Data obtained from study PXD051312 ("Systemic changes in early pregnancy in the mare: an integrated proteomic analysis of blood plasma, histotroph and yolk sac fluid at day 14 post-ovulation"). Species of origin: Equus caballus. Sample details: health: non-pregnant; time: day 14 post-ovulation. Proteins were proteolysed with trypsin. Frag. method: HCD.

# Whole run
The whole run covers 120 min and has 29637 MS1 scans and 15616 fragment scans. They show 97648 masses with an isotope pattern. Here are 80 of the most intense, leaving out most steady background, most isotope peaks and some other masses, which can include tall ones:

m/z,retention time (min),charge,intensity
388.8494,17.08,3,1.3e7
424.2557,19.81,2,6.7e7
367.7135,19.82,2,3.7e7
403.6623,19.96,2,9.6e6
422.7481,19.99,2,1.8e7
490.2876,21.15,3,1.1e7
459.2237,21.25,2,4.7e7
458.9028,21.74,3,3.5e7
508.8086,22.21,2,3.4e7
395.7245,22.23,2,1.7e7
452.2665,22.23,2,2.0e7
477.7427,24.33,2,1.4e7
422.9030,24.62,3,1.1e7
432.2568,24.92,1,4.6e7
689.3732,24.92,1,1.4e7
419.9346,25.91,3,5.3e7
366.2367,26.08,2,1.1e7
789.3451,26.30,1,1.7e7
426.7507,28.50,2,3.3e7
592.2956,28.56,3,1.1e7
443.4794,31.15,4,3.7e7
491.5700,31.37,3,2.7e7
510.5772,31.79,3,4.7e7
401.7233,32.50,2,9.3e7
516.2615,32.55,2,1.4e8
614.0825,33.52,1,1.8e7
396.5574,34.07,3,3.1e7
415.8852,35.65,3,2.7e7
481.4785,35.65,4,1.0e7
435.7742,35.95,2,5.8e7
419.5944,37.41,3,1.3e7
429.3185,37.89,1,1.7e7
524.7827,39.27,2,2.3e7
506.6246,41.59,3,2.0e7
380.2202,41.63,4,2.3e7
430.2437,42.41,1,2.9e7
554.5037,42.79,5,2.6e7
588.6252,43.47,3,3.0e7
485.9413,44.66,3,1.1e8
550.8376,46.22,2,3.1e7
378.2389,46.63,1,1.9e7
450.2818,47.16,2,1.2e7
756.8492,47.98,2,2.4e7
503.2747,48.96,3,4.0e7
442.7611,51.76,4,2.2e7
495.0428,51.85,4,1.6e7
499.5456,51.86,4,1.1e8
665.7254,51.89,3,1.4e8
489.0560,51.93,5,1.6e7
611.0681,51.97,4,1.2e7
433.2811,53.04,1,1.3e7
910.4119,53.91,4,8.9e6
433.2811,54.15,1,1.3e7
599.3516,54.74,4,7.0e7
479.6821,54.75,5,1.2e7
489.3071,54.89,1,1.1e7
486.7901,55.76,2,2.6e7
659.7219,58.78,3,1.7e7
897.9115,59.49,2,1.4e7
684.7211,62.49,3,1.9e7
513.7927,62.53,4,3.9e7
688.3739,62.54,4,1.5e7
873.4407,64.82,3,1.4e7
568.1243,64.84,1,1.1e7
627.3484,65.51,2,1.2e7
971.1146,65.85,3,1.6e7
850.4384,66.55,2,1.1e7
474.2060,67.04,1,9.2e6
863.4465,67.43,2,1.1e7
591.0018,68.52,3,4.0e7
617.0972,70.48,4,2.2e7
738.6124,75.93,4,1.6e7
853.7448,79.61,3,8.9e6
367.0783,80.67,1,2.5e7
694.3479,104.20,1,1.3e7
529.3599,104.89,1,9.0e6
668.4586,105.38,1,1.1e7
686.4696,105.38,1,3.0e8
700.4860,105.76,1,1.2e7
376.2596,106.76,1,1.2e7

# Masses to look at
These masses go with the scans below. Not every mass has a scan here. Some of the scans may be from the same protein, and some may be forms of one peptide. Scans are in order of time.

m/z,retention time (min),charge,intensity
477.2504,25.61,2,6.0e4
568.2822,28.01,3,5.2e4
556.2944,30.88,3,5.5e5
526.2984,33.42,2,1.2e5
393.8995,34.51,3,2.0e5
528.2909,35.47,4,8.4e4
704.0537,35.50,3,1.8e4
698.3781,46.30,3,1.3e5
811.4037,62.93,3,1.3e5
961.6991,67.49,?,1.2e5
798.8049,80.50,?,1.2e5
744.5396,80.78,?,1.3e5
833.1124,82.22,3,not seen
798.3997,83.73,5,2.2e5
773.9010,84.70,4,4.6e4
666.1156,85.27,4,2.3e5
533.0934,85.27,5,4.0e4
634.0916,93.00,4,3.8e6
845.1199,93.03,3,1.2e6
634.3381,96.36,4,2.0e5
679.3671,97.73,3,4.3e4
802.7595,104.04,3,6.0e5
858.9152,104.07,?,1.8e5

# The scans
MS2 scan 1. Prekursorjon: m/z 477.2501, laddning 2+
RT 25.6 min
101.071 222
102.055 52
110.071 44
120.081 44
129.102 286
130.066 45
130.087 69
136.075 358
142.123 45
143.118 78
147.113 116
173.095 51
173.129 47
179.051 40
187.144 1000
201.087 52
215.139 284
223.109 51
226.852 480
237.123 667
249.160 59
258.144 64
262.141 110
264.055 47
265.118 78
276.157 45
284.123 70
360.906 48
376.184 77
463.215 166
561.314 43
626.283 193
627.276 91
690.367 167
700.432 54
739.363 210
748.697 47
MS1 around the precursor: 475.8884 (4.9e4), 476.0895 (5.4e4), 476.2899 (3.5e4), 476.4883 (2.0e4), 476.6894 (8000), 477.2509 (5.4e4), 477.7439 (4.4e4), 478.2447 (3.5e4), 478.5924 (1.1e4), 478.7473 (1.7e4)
Call: TLIYSNN[Deamidated]K
ID confidence: probable, 95%
Source protein: Immmunoglobulin lambda light chain variable region (IGL, A0A0A1E458)
Fragment ions: y(1)-H2O 129.102 | y(1)-NH3 130.087 | Imm-Y 136.075 | y(1) 147.113 | a(2) 187.144 | b(2) 215.139 | y(4)-H2O++ 223.109 | y(2) 262.141 | y(3) 376.184 | y(4) 463.215 | y(5) 626.283 | y(6) 739.363

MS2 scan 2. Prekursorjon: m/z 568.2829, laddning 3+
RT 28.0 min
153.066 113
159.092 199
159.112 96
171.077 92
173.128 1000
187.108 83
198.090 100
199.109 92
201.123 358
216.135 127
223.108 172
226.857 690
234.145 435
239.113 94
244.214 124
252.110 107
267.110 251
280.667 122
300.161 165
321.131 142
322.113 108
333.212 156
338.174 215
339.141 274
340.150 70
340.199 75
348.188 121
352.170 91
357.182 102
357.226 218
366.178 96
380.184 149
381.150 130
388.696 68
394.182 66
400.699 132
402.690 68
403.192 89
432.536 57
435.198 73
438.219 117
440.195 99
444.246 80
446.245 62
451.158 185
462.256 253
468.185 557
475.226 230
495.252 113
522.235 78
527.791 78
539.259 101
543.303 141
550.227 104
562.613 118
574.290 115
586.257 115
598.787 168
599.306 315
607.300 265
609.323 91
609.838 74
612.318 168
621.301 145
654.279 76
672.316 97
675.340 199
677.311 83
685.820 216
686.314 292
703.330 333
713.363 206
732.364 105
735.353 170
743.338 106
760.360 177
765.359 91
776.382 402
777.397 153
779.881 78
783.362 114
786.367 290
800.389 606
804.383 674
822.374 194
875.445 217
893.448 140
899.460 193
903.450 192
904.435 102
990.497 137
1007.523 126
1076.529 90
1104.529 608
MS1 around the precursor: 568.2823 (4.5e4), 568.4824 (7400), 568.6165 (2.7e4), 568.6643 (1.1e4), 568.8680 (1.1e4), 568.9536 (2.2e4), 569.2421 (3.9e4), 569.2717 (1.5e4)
Call: TVRWC[Carbamidomethyl]TISTHEANK
ID confidence: probable, 90%
Source protein: Serotransferrin (TF, Q29443, Bos taurus), a common contaminant
Fragment ions: Imm-W 159.092 | a(2) 173.128 | b(2) 201.123 | b(3)-NH3 340.199 | b(5)++ 352.170 | b(3) 357.226 | b(6)-NH3++ 394.182 | b(6)++ 402.690 | b(4) 543.303 | precursor-NH3+++ 562.613 | a(5) 675.340 | b(11)-H2O++ 677.311 | b(11)++ 686.314 | b(5) 703.330 | y(12)-NH3++ 743.338 | a(6) 776.382 | y(7) 786.367 | b(6) 804.383 | y(8) 899.460

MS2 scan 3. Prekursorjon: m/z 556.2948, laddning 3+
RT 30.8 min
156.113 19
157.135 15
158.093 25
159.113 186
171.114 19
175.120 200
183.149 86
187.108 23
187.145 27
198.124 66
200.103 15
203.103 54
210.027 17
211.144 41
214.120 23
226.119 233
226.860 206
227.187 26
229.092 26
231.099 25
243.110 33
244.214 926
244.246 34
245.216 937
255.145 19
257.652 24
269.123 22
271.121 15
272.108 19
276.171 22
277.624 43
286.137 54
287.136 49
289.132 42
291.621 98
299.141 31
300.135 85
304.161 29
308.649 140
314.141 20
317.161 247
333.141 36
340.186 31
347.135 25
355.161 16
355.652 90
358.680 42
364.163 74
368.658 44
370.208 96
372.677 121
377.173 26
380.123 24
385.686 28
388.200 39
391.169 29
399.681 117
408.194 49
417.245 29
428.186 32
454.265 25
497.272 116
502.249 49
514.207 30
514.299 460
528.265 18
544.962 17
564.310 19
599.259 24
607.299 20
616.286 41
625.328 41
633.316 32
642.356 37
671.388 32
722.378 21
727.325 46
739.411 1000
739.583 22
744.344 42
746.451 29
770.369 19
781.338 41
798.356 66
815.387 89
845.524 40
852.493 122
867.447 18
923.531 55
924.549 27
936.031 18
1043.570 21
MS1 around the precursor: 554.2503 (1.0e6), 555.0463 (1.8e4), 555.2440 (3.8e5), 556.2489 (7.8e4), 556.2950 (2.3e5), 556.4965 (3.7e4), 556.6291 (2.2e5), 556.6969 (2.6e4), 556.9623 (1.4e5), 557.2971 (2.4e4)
Call: C[Carbamidomethyl]KVNNQALPQPIER
ID confidence: secure, 99%
Source protein: Immunoglobulin heavy constant mu (IGHM, A0A3Q2I9S7)
Fragment ions: y(1)-NH3 158.093 | y(1) 175.120 | int. LP-CO 183.149 | int. PQ-CO 198.124 | int. QA 200.103 | int. LP 211.144 | int. VN 214.120 | int. PQ 226.119 | int. NN 229.092 | b(4)-NH3++ 243.110 | y(4)++ 257.652 | b(2)-H2O 271.121 | b(2)-NH3 272.108 | y(2)-NH3 287.136 | b(2) 289.132 | b(5)-NH3++ 300.135 | y(2) 304.161 | b(5)++ 308.649 | int. PIE 340.186 | b(6)-NH3++ 364.163 | y(6)++ 370.208 | b(6)++ 372.677 | b(3) 388.200 | b(7)-NH3++ 399.681 | b(7)++ 408.194 | y(3) 417.245 | int. NNQA 428.186 | y(4)-NH3 497.272 | y(4) 514.299 | b(5)-NH3 599.259 | b(5) 616.286 | y(5)-NH3 625.328 | y(5) 642.356 | y(6)-NH3 722.378 | b(6)-NH3 727.325 | y(6) 739.411 | b(6) 744.344 | b(7)-NH3 798.356 | b(7) 815.387 | y(7) 852.493 | y(8) 923.531

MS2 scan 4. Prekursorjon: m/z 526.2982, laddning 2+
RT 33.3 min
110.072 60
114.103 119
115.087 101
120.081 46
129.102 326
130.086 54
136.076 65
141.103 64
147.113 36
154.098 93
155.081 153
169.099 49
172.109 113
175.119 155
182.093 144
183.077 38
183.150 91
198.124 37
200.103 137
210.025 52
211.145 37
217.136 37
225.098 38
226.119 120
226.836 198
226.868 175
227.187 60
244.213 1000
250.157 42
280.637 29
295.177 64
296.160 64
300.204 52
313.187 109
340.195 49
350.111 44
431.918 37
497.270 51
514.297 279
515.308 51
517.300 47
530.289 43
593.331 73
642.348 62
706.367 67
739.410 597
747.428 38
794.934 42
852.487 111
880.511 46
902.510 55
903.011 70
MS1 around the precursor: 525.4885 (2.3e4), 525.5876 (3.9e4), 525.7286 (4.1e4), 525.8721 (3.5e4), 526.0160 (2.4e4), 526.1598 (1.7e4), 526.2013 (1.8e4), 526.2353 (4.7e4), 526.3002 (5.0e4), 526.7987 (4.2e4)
Relative to scan 3, the neutral mass is about 615.28 Da lighter. Shared peaks include that scan's y(1), y(4), y(6) and y(7). Shifted by that mass: that scan's b(7) to 200.103 (b(2) here).
Call: QALPQPIER
ID confidence: secure, 99%
Source protein: Immunoglobulin heavy constant mu (IGHM, A0A3Q2I9S7)
Fragment ions: a(2) 172.109 | y(1) 175.119 | b(2)-H2O 182.093 | b(2)-NH3 183.077 | b(2) 200.103 | b(3)-H2O 295.177 | b(3)-NH3 296.160 | b(3) 313.187 | y(4)-NH3 497.270 | y(4) 514.297 | precursor-H2O++ 517.300 | y(6) 739.410 | y(7) 852.487

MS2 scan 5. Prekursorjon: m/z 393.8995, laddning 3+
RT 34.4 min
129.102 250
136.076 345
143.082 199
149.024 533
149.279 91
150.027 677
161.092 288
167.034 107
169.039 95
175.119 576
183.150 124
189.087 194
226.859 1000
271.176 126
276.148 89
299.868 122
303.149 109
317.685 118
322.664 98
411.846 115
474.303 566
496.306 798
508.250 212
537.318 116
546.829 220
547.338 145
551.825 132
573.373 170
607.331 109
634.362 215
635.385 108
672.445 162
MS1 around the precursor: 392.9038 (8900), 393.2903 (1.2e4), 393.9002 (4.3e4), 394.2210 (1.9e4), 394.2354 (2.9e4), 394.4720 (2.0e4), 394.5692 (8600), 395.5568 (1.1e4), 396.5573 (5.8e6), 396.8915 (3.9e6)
Call: STYRVVSVLR
ID confidence: secure, 99%
Source protein: Immunoglobulin heavy constant mu (IGHM, A0A3Q2I9S7)
Fragment ions: Imm-Y 136.076 | a(2) 161.092 | y(1) 175.119 | b(2) 189.087 | y(2)-NH3 271.176 | y(4) 474.303 | y(8)++ 496.306 | b(4) 508.250 | y(9)++ 546.829 | y(5) 573.373 | y(6) 672.445

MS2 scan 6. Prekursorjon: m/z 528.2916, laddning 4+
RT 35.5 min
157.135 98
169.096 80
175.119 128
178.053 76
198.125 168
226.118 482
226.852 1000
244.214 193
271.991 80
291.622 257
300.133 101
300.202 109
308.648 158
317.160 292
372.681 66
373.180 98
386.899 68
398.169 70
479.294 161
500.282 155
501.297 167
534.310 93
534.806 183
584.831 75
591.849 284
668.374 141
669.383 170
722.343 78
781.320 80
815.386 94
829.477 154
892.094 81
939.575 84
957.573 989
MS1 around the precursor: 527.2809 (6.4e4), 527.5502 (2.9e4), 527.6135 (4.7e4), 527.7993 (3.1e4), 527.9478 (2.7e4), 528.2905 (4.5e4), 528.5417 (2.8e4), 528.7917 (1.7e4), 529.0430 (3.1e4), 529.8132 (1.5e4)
Relative to scan 3, this peptide measures about 443.27 Da heavier. Shared peaks include scan 3's b(5)++, b(6)++ and b(7). Shifted by that mass, divided by the ion's charge: that scan's y(4) to 957.573 (y(8) here), y(4)++ to 479.294 (y(8)++ here), y(6)++ to 591.849 (y(10)++ here).
Call: C[Carbamidomethyl]KVNNQALPQPIERTITK
ID confidence: probable, 90%
Source protein: Immunoglobulin heavy constant mu (IGHM, A0A3Q2I9S7)
Fragment ions: b(5)-NH3++ 300.133 | b(5)++ 308.648 | b(6)++ 372.681 | y(8)++ 479.294 | int. IERT 500.282 | y(9)-H2O++ 534.310 | y(9)-NH3++ 534.806 | y(10)++ 591.849 | b(7) 815.386 | y(8)-H2O 939.575 | y(8) 957.573

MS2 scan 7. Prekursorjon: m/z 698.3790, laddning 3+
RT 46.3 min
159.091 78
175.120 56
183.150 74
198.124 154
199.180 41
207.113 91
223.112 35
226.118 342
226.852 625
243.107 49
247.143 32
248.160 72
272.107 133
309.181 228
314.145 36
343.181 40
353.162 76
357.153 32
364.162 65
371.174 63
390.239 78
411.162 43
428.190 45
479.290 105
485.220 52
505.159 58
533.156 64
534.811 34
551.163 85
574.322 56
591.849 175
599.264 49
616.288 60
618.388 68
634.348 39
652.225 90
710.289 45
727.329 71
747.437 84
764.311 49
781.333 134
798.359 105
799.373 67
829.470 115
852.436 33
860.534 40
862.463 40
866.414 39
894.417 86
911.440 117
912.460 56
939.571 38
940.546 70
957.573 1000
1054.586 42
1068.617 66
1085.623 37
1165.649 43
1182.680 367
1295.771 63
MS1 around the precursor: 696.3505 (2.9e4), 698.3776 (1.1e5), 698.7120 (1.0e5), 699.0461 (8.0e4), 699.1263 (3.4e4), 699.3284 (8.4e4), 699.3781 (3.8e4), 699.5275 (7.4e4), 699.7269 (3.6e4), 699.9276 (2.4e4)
Compared with scan 6, the neutral mass is about 17.02 Da lighter. The peaks in common include that scan's y(8), y(8)++ and y(10)++. Moved by the same mass, divided by the ion's charge: that scan's b(6)++ to 364.162, b(7) to 798.359.
Call: C[Pyro-carbamidomethyl]KVNNQALPQPIERTITK
ID confidence: favoured, 75%
Source protein: Immunoglobulin heavy constant mu (IGHM, A0A3Q2I9S7), if the peptide is right
Fragment ions: int. PQ-CO 198.124 | int. PQ 226.118 | int. NQ 243.107 | y(2) 248.160 | b(2) 272.107 | int. NQA 314.145 | a(3) 343.181 | b(3)-H2O 353.162 | int. NNQ 357.153 | b(6)++ 364.162 | b(3) 371.174 | int. NNQA 428.190 | y(8)++ 479.290 | b(4) 485.220 | y(9)-NH3++ 534.811 | y(10)++ 591.849 | b(5) 599.264 | y(5) 618.388 | b(6)-NH3 710.289 | b(6) 727.329 | y(6) 747.437 | b(7)-NH3 781.333 | b(7) 798.359 | y(7) 860.534 | b(8)-NH3 894.417 | b(8) 911.440 | y(8)-H2O 939.571 | y(8)-NH3 940.546 | y(8) 957.573 | y(9)-NH3 1068.617 | y(9) 1085.623 | y(10)-NH3 1165.649 | y(10) 1182.680 | y(11) 1295.771

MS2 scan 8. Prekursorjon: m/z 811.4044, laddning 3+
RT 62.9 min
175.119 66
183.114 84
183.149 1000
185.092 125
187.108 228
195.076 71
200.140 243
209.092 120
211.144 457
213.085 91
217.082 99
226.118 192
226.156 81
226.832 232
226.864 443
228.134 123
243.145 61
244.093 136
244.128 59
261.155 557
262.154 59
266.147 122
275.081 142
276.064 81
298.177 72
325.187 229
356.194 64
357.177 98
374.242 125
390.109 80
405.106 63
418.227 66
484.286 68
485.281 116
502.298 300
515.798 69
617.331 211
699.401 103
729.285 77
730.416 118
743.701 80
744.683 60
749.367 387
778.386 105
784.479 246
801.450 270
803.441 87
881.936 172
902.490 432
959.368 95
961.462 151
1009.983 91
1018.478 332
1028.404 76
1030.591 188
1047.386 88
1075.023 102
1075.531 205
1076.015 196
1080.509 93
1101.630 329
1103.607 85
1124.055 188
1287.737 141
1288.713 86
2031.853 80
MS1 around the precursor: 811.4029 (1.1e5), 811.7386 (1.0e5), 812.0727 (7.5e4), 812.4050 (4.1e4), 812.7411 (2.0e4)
Call: VSPLNC[Carbamidomethyl]DETESVAKTALDQINK
ID confidence: secure, 99%
Source protein: Histidine-rich glycoprotein (hrg, A0A915VF08)
Fragment ions: b(2) 187.108 | y(2)-H2O 243.145 | y(2)-NH3 244.128 | y(2) 261.155 | b(3)-H2O 266.147 | int. SPL 298.177 | int. PLN 325.187 | int. QIN 356.194 | int. LDQ 357.177 | y(3) 374.242 | int. NC[Carbamidomethyl]D 390.109 | int. C[Carbamidomethyl]DE 405.106 | y(4)-H2O 484.286 | y(4)-NH3 485.281 | y(4) 502.298 | y(9)++ 515.798 | y(5) 617.331 | int. PLNC[Carbamidomethyl]DE 729.285 | y(6) 730.416 | y(20)+++ 749.367 | y(21)+++ 778.386 | y(7) 801.450 | y(8) 902.490 | y(17)++ 961.462 | y(18)-NH3++ 1009.983 | y(18)++ 1018.478 | y(9) 1030.591 | y(19)++ 1075.023 | y(19)++ 13C 1075.531 | y(10) 1101.630 | y(12) 1287.737

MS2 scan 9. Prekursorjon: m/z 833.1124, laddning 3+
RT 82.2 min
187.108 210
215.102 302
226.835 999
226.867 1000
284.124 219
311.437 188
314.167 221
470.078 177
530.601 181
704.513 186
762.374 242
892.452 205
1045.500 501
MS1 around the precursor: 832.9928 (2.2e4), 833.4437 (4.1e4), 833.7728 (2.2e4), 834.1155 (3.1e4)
Call: DVVLTQTPLSLSVVPGEPASISC[Carbamidomethyl]K
ID confidence: uncertain, 60%
Source protein: Ig-like domain-containing protein (A0A3Q2HG43), if the peptide is right
Fragment ions: a(2) 187.108 | b(2) 215.102 | int. PGE 284.124 | b(3) 314.167 | y(7) 762.374 | y(10) 1045.500

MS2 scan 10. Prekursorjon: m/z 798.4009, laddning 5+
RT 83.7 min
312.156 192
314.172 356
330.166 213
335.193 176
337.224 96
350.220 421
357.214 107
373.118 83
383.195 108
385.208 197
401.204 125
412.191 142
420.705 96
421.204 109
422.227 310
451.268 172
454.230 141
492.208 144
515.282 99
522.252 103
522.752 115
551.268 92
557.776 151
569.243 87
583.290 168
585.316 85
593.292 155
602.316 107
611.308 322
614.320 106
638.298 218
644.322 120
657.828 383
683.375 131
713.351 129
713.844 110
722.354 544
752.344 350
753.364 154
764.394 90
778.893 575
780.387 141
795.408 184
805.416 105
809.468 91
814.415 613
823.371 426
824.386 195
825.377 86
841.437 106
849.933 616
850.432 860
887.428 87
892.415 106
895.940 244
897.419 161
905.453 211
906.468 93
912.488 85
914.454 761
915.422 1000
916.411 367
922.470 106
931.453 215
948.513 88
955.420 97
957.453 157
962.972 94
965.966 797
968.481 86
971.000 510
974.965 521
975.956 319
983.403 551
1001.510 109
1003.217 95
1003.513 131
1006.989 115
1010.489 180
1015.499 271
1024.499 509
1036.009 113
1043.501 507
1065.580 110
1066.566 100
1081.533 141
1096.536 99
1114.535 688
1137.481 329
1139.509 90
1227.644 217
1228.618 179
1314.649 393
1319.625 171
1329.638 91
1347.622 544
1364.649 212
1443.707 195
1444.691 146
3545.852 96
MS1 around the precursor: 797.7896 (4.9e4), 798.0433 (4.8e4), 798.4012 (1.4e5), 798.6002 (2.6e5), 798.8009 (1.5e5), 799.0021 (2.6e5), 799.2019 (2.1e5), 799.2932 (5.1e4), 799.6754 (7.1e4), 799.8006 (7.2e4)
Call: IVHTC[Carbamidomethyl]PDC[Carbamidomethyl]PGPIKLSDASVLEAALESLAKYNSESTSK
ID confidence: secure, 99%
Source protein: Fetuin B (FETUB, F6RRV1)
Fragment ions: int. LES-H2O 312.156 | int. LEA 314.172 | int. LES 330.166 | y(3) 335.193 | b(3) 350.220 | int. C[Carbamidomethyl]PD 373.118 | int. LEAA 385.208 | int. ALES 401.204 | b(7)++ 412.191 | y(4) 422.227 | b(4) 451.268 | b(8)++ 492.208 | y(9)++ 522.252 | y(9)++ 13C 522.752 | y(5) 551.268 | y(10)++ 557.776 | b(10)++ 569.243 | b(5)-H2O 593.292 | b(5) 611.308 | y(11)++ 614.320 | y(6) 638.298 | y(12)++ 657.828 | y(13)-H2O++ 713.351 | y(13)-NH3++ 713.844 | y(13)++ 722.354 | y(7) 752.344 | y(14)++ 778.893 | y(15)-H2O++ 805.416 | y(15)++ 814.415 | b(7) 823.371 | y(16)++ 849.933 | y(16)++ 13C 850.432 | b(16)-NH3++ 887.428 | b(16)++ 895.940 | y(17)-H2O++ 905.453 | y(17)++ 914.454 | y(8) 915.422 | b(17)++ 931.453 | a(8) 955.420 | b(18)-H2O++ 965.966 | y(18)++ 971.000 | b(18)++ 974.965 | b(8) 983.403 | b(19)-H2O++ 1015.499 | b(19)++ 1024.499 | y(9) 1043.501 | y(10)-H2O 1096.536 | y(10) 1114.535 | b(10) 1137.481 | y(11) 1227.644 | y(12) 1314.649 | a(12) 1319.625 | b(12) 1347.622 | y(13) 1443.707

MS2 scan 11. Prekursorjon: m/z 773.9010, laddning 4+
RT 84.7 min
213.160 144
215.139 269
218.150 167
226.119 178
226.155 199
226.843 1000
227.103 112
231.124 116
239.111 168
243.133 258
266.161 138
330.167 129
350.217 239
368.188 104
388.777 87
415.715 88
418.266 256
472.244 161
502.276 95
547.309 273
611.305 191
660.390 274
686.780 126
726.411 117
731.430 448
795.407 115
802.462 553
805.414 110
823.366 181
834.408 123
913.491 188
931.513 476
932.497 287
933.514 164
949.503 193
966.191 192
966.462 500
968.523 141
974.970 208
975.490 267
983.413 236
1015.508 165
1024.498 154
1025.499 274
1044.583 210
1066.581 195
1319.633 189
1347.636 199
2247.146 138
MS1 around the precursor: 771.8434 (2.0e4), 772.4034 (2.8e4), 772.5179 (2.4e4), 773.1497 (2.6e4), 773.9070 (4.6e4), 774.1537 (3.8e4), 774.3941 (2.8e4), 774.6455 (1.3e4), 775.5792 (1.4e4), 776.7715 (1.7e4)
Call: IVHTC[Carbamidomethyl]PDC[Carbamidomethyl]PGPIKLSDASVLEAALESLAK isolated at M+1
ID confidence: secure, 99%
Source protein: Fetuin B (FETUB, F6RRV1)
Fragment ions: b(2) 213.160 | int. LE-CO 215.139 | y(2) 218.150 | int. LE 243.133 | int. LES 330.167 | b(3) 350.217 | y(4) 418.266 | y(5) 547.309 | b(5) 611.305 | y(6) 660.390 | y(7) 731.430 | y(23)+++ 795.407 | y(8) 802.462 | b(7) 823.366 | y(9)-H2O 913.491 | y(9) 931.513 | b(18)-NH3++ 966.462 | b(18)++ 974.970 | b(8) 983.413 | b(19)-H2O++ 1015.508 | b(19)++ 1024.498 | y(10) 1044.583 | b(12) 1347.636

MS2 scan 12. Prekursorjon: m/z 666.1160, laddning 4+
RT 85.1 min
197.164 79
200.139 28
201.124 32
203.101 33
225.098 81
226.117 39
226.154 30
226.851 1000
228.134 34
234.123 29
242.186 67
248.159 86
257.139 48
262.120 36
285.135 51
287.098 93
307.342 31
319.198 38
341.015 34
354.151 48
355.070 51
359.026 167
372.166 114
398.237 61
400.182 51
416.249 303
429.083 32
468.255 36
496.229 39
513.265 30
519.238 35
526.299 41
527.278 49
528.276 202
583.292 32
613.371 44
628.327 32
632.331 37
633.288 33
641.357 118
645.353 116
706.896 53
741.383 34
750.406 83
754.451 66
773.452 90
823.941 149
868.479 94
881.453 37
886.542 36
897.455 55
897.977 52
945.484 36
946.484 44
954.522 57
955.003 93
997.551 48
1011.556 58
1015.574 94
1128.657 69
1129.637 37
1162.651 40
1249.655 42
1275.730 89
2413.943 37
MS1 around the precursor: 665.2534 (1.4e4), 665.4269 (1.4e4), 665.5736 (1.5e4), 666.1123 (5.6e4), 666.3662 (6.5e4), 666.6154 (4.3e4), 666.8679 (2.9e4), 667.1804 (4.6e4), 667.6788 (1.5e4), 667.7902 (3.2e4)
Call: KIGNDLLNFFSHFIELKTQPATK
ID confidence: secure, 99%
Source protein: Apolipoprotein A-II (APOA2, A0A9L0R4P3)
Fragment ions: int. LN-CO 200.139 | int. SH 225.098 | int. QP 226.117 | int. LN 228.134 | int. NF-CO 234.123 | b(2) 242.186 | y(2) 248.159 | int. HF-CO 257.139 | int. NF 262.120 | int. HF 285.135 | int. GND 287.098 | y(3) 319.198 | int. FSH 372.166 | y(4)-H2O 398.237 | int. IGND 400.182 | y(4) 416.249 | int. FFSH 519.238 | y(5)-H2O 526.299 | y(5)-NH3 527.278 | b(5) 528.276 | y(6)-NH3 628.327 | b(6) 641.357 | y(6) 645.353 | y(12)++ 706.896 | y(13)++ 750.406 | b(7) 754.451 | y(7) 773.452 | b(14)++ 823.941 | b(8) 868.479 | y(8) 886.542 | y(16)-H2O++ 945.484 | b(9)-H2O 997.551 | b(9) 1015.574 | y(10) 1128.657 | b(11) 1249.655 | y(11) 1275.730

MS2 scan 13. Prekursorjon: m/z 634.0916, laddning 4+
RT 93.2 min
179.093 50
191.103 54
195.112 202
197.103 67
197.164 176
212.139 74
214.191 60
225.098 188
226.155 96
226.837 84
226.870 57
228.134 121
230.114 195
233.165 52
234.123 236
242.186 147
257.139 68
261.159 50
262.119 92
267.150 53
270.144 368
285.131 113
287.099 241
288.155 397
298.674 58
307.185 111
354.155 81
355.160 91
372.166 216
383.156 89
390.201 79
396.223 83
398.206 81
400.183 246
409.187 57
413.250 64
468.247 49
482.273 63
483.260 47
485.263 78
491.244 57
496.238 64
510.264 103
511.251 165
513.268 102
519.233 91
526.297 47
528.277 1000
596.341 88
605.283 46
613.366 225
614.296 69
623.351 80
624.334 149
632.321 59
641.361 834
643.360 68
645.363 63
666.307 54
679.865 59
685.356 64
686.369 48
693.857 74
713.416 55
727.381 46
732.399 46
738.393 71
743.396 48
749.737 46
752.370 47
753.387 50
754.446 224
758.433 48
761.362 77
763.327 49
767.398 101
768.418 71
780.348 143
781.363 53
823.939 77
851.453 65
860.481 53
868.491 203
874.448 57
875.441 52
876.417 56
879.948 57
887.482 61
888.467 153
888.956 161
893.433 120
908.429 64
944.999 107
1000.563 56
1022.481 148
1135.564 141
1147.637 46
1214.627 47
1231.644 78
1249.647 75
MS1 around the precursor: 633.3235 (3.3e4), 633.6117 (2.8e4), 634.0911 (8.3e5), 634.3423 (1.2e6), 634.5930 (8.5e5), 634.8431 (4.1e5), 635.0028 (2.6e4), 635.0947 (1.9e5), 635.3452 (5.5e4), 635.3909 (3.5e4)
Relative to scan 12, this peptide measures about 128.10 Da lighter. Shared peaks include that scan's b(2), b(5), b(6), b(7), b(8), b(11) and b(14)++. Moved by the same mass: scan 12's y(3) to 191.103 (y(2) here), y(4) to 288.155 (y(3) here), y(7) to 645.363 (y(6) here), y(8) to 758.433 (y(7) here), y(10) to 1000.563 (y(9) here).
Call: KIGNDLLNFFSHFIELKTQPAT
ID confidence: secure, 99%
Source protein: Apolipoprotein A-II (APOA2, A0A9L0R4P3)
Fragment ions: y(2) 191.103 | int. SH-CO 197.103 | a(2) 214.191 | int. SH 225.098 | int. LN 228.134 | int. TQ 230.114 | int. FI-CO 233.165 | int. NF-CO 234.123 | b(2) 242.186 | int. FI 261.159 | int. NF 262.119 | y(3)-H2O 270.144 | int. GND 287.099 | y(3) 288.155 | int. FSH-H2O 354.155 | int. FSH 372.166 | int. FIE 390.201 | b(4)-NH3 396.223 | y(4)-H2O 398.206 | int. IGND 400.183 | int. NFF 409.187 | b(4) 413.250 | b(5)-H2O 510.264 | b(5)-NH3 511.251 | int. FFSH 519.233 | b(5) 528.277 | a(6) 613.366 | b(6)-H2O 623.351 | b(6)-NH3 624.334 | b(6) 641.361 | y(6) 645.363 | b(12)-NH3++ 685.356 | y(12)++ 686.369 | b(12)++ 693.857 | b(7) 754.446 | y(7) 758.433 | b(13)++ 767.398 | b(14)++ 823.939 | b(8)-NH3 851.453 | b(8) 868.491 | b(15)-NH3++ 879.948 | y(8) 887.482 | b(15)++ 888.467 | b(16)++ 944.999 | y(9) 1000.563 | y(10) 1147.637 | b(11)-H2O 1231.644 | b(11) 1249.647

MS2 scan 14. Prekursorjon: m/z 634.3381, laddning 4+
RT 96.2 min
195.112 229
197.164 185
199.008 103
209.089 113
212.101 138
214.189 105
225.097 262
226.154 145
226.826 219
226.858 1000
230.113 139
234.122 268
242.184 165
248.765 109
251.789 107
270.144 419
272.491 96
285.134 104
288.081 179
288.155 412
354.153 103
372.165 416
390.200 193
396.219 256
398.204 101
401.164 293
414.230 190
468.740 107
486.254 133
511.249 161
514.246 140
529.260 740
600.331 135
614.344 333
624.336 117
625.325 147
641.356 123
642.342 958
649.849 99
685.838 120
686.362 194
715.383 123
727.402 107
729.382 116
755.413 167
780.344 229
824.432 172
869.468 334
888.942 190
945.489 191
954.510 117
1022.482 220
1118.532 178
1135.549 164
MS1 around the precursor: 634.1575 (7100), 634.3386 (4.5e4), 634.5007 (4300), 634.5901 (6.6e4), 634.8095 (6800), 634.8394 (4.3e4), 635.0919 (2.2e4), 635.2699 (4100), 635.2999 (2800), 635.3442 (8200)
Compared with scan 13, this peptide measures about 0.99 Da heavier. Recurring here: scan 13's b(2), y(3) and y(12)++. Moved by the same mass, divided by the ion's charge: scan 13's b(4) to 414.230, b(5) to 529.260, b(6) to 642.342, b(8) to 869.468, b(14)++ to 824.432.
Call: KIGN[Deamidated]DLLNFFSHFIELKTQPAT
ID confidence: probable, 85%
Source protein: Apolipoprotein A-II (APOA2, A0A9L0R4P3)
Fragment ions: int. TQ-H2O 212.101 | a(2) 214.189 | int. SH 225.097 | int. TQ 230.113 | b(2) 242.184 | y(3)-H2O 270.144 | int. HF 285.134 | int. GN[Deamidated]D 288.081 | y(3) 288.155 | int. FSH-H2O 354.153 | int. FSH 372.165 | int. FIE 390.200 | b(4)-H2O 396.219 | y(4)-H2O 398.204 | int. IGN[Deamidated]D 401.164 | b(4) 414.230 | b(5)-H2O 511.249 | b(5) 529.260 | a(6) 614.344 | b(6)-H2O 624.336 | b(6)-NH3 625.325 | b(6) 642.342 | b(12)-NH3++ 685.838 | y(12)++ 686.362 | b(14)++ 824.432 | b(8) 869.468 | b(15)++ 888.942 | b(16)++ 945.489

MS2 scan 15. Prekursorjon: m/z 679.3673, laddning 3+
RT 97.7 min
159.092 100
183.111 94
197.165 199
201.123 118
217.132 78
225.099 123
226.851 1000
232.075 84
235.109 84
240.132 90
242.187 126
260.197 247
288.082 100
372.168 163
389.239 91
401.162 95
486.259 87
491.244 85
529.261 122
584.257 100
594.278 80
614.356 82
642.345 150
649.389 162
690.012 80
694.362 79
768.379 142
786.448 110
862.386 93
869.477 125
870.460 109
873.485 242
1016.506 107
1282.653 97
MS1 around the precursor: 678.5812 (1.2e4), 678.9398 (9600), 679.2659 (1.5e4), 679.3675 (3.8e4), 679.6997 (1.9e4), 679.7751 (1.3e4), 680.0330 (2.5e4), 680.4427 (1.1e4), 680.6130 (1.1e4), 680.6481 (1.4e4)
Relative to scan 14, the neutral mass is about 498.24 Da lighter. Recurring here: that scan's b(2), b(5), b(6) and b(8).
Call: KIGN[Deamidated]DLLNFFSHFIELK
ID confidence: probable, 90%
Source protein: Apolipoprotein A-II (APOA2, A0A9L0R4P3)
Fragment ions: b(2) 242.187 | y(2) 260.197 | int. GN[Deamidated]D 288.082 | int. FSH 372.168 | y(3) 389.239 | b(5) 529.261 | b(6) 642.345 | y(5) 649.389 | b(12)++ 694.362 | y(6) 786.448 | b(8) 869.477 | y(7) 873.485

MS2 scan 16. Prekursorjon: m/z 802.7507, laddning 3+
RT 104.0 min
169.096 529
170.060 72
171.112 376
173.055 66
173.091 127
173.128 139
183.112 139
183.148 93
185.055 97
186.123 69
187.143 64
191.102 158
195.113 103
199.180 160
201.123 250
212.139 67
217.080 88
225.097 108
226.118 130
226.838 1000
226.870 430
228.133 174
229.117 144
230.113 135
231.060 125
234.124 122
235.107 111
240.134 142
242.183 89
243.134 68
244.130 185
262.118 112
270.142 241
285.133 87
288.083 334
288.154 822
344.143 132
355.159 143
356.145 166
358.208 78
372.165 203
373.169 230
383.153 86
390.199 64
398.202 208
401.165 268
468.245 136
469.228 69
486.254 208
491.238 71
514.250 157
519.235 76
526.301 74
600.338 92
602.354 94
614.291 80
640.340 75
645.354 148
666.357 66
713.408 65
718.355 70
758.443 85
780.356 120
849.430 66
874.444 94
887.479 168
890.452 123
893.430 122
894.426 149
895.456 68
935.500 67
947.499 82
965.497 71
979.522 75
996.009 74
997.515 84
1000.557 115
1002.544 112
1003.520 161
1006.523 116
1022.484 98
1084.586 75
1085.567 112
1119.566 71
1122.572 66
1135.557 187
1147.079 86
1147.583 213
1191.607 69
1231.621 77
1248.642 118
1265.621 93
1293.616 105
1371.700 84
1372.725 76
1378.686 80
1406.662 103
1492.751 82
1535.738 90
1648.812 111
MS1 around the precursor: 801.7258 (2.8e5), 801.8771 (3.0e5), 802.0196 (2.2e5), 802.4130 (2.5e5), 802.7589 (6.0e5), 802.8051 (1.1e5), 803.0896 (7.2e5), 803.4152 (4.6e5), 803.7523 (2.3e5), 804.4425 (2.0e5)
Relative to scan 14, this peptide measures about 128.09 Da lighter. Shared peaks include scan 14's y(3). Moved by the same mass: scan 14's b(5) to 401.165 (b(4) here), b(6) to 514.250 (b(5) here).
Call: IGN[Deamidated]DLLNFFSHFIELKTQPAT
ID confidence: secure, 98%
Source protein: Apolipoprotein A-II (APOA2, A0A9L0R4P3)
Fragment ions: b(2) 171.112 | y(2)-H2O 173.091 | y(2) 191.102 | y(3)-H2O 270.142 | int. GN[Deamidated]D 288.083 | y(3) 288.154 | int. N[Deamidated]DL 344.143 | int. KTQ 358.208 | int. FSH 372.165 | a(4) 373.169 | b(4)-H2O 383.153 | int. FIE 390.199 | y(4)-H2O 398.202 | b(4) 401.165 | a(5) 486.254 | b(5) 514.250 | int. FFSH 519.235 | y(6) 645.354 | y(7) 758.443 | y(8) 887.479 | y(15)++ 890.452 | b(17)++ 996.009 | y(9) 1000.557 | b(20)-NH3++ 1135.557 | y(20)++ 1147.079 | y(20)++ 13C 1147.583 | b(12) 1406.662 | b(14) 1648.812

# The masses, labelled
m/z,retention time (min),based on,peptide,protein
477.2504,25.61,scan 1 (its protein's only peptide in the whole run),TLIYSNN[Deamidated]K,IGL (rests on one peptide)
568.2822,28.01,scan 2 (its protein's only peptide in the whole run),TVRWC[Carbamidomethyl]TISTHEANK,"TF of Bos taurus, a contaminant (rests on one peptide)"
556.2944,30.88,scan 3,C[Carbamidomethyl]KVNNQALPQPIER,IGHM
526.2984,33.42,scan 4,QALPQPIER,IGHM
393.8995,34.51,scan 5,STYRVVSVLR,IGHM
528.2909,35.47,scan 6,C[Carbamidomethyl]KVNNQALPQPIERTITK,IGHM
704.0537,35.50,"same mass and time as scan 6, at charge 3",C[Carbamidomethyl]KVNNQALPQPIERTITK,IGHM
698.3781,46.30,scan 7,C[Pyro-carbamidomethyl]KVNNQALPQPIERTITK (uncertain),"IGHM, if the peptide is right"
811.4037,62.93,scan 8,VSPLNC[Carbamidomethyl]DETESVAKTALDQINK,hrg
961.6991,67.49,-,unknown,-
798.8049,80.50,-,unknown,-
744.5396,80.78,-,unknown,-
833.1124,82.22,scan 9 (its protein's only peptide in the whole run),DVVLTQTPLSLSVVPGEPASISC[Carbamidomethyl]K (uncertain),"Ig-like domain-containing protein (A0A3Q2HG43), if the peptide is right (rests on one peptide)"
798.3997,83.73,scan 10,IVHTC[Carbamidomethyl]PDC[Carbamidomethyl]PGPIKLSDASVLEAALESLAKYNSESTSK,FETUB
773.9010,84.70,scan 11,IVHTC[Carbamidomethyl]PDC[Carbamidomethyl]PGPIKLSDASVLEAALESLAK isolated at M+1,FETUB
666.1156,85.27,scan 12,KIGNDLLNFFSHFIELKTQPATK,APOA2
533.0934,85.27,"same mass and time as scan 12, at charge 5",KIGNDLLNFFSHFIELKTQPATK,APOA2
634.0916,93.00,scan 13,KIGNDLLNFFSHFIELKTQPAT,APOA2
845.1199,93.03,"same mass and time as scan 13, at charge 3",KIGNDLLNFFSHFIELKTQPAT,APOA2
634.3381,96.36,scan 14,KIGN[Deamidated]DLLNFFSHFIELKTQPAT,APOA2
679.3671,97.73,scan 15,KIGN[Deamidated]DLLNFFSHFIELK,APOA2
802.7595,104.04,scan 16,IGN[Deamidated]DLLNFFSHFIELKTQPAT,APOA2
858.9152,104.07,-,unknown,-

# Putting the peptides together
- Scans 3, 4, 5 and 6: 4 peptides of Immunoglobulin heavy constant mu (IGHM, A0A3Q2I9S7). These scans cover residues 214-223 and 237-254 of its 453 residues. Scan 7 may belong here too.
- Scans 10 and 11: 2 peptides of Fetuin B (FETUB, F6RRV1). These scans cover residues 151-187 of its 371 residues.
- Scans 12, 13, 14, 15 and 16: 4 peptides of Apolipoprotein A-II (APOA2, A0A9L0R4P3). These scans cover residues 62-84 of its 84 residues.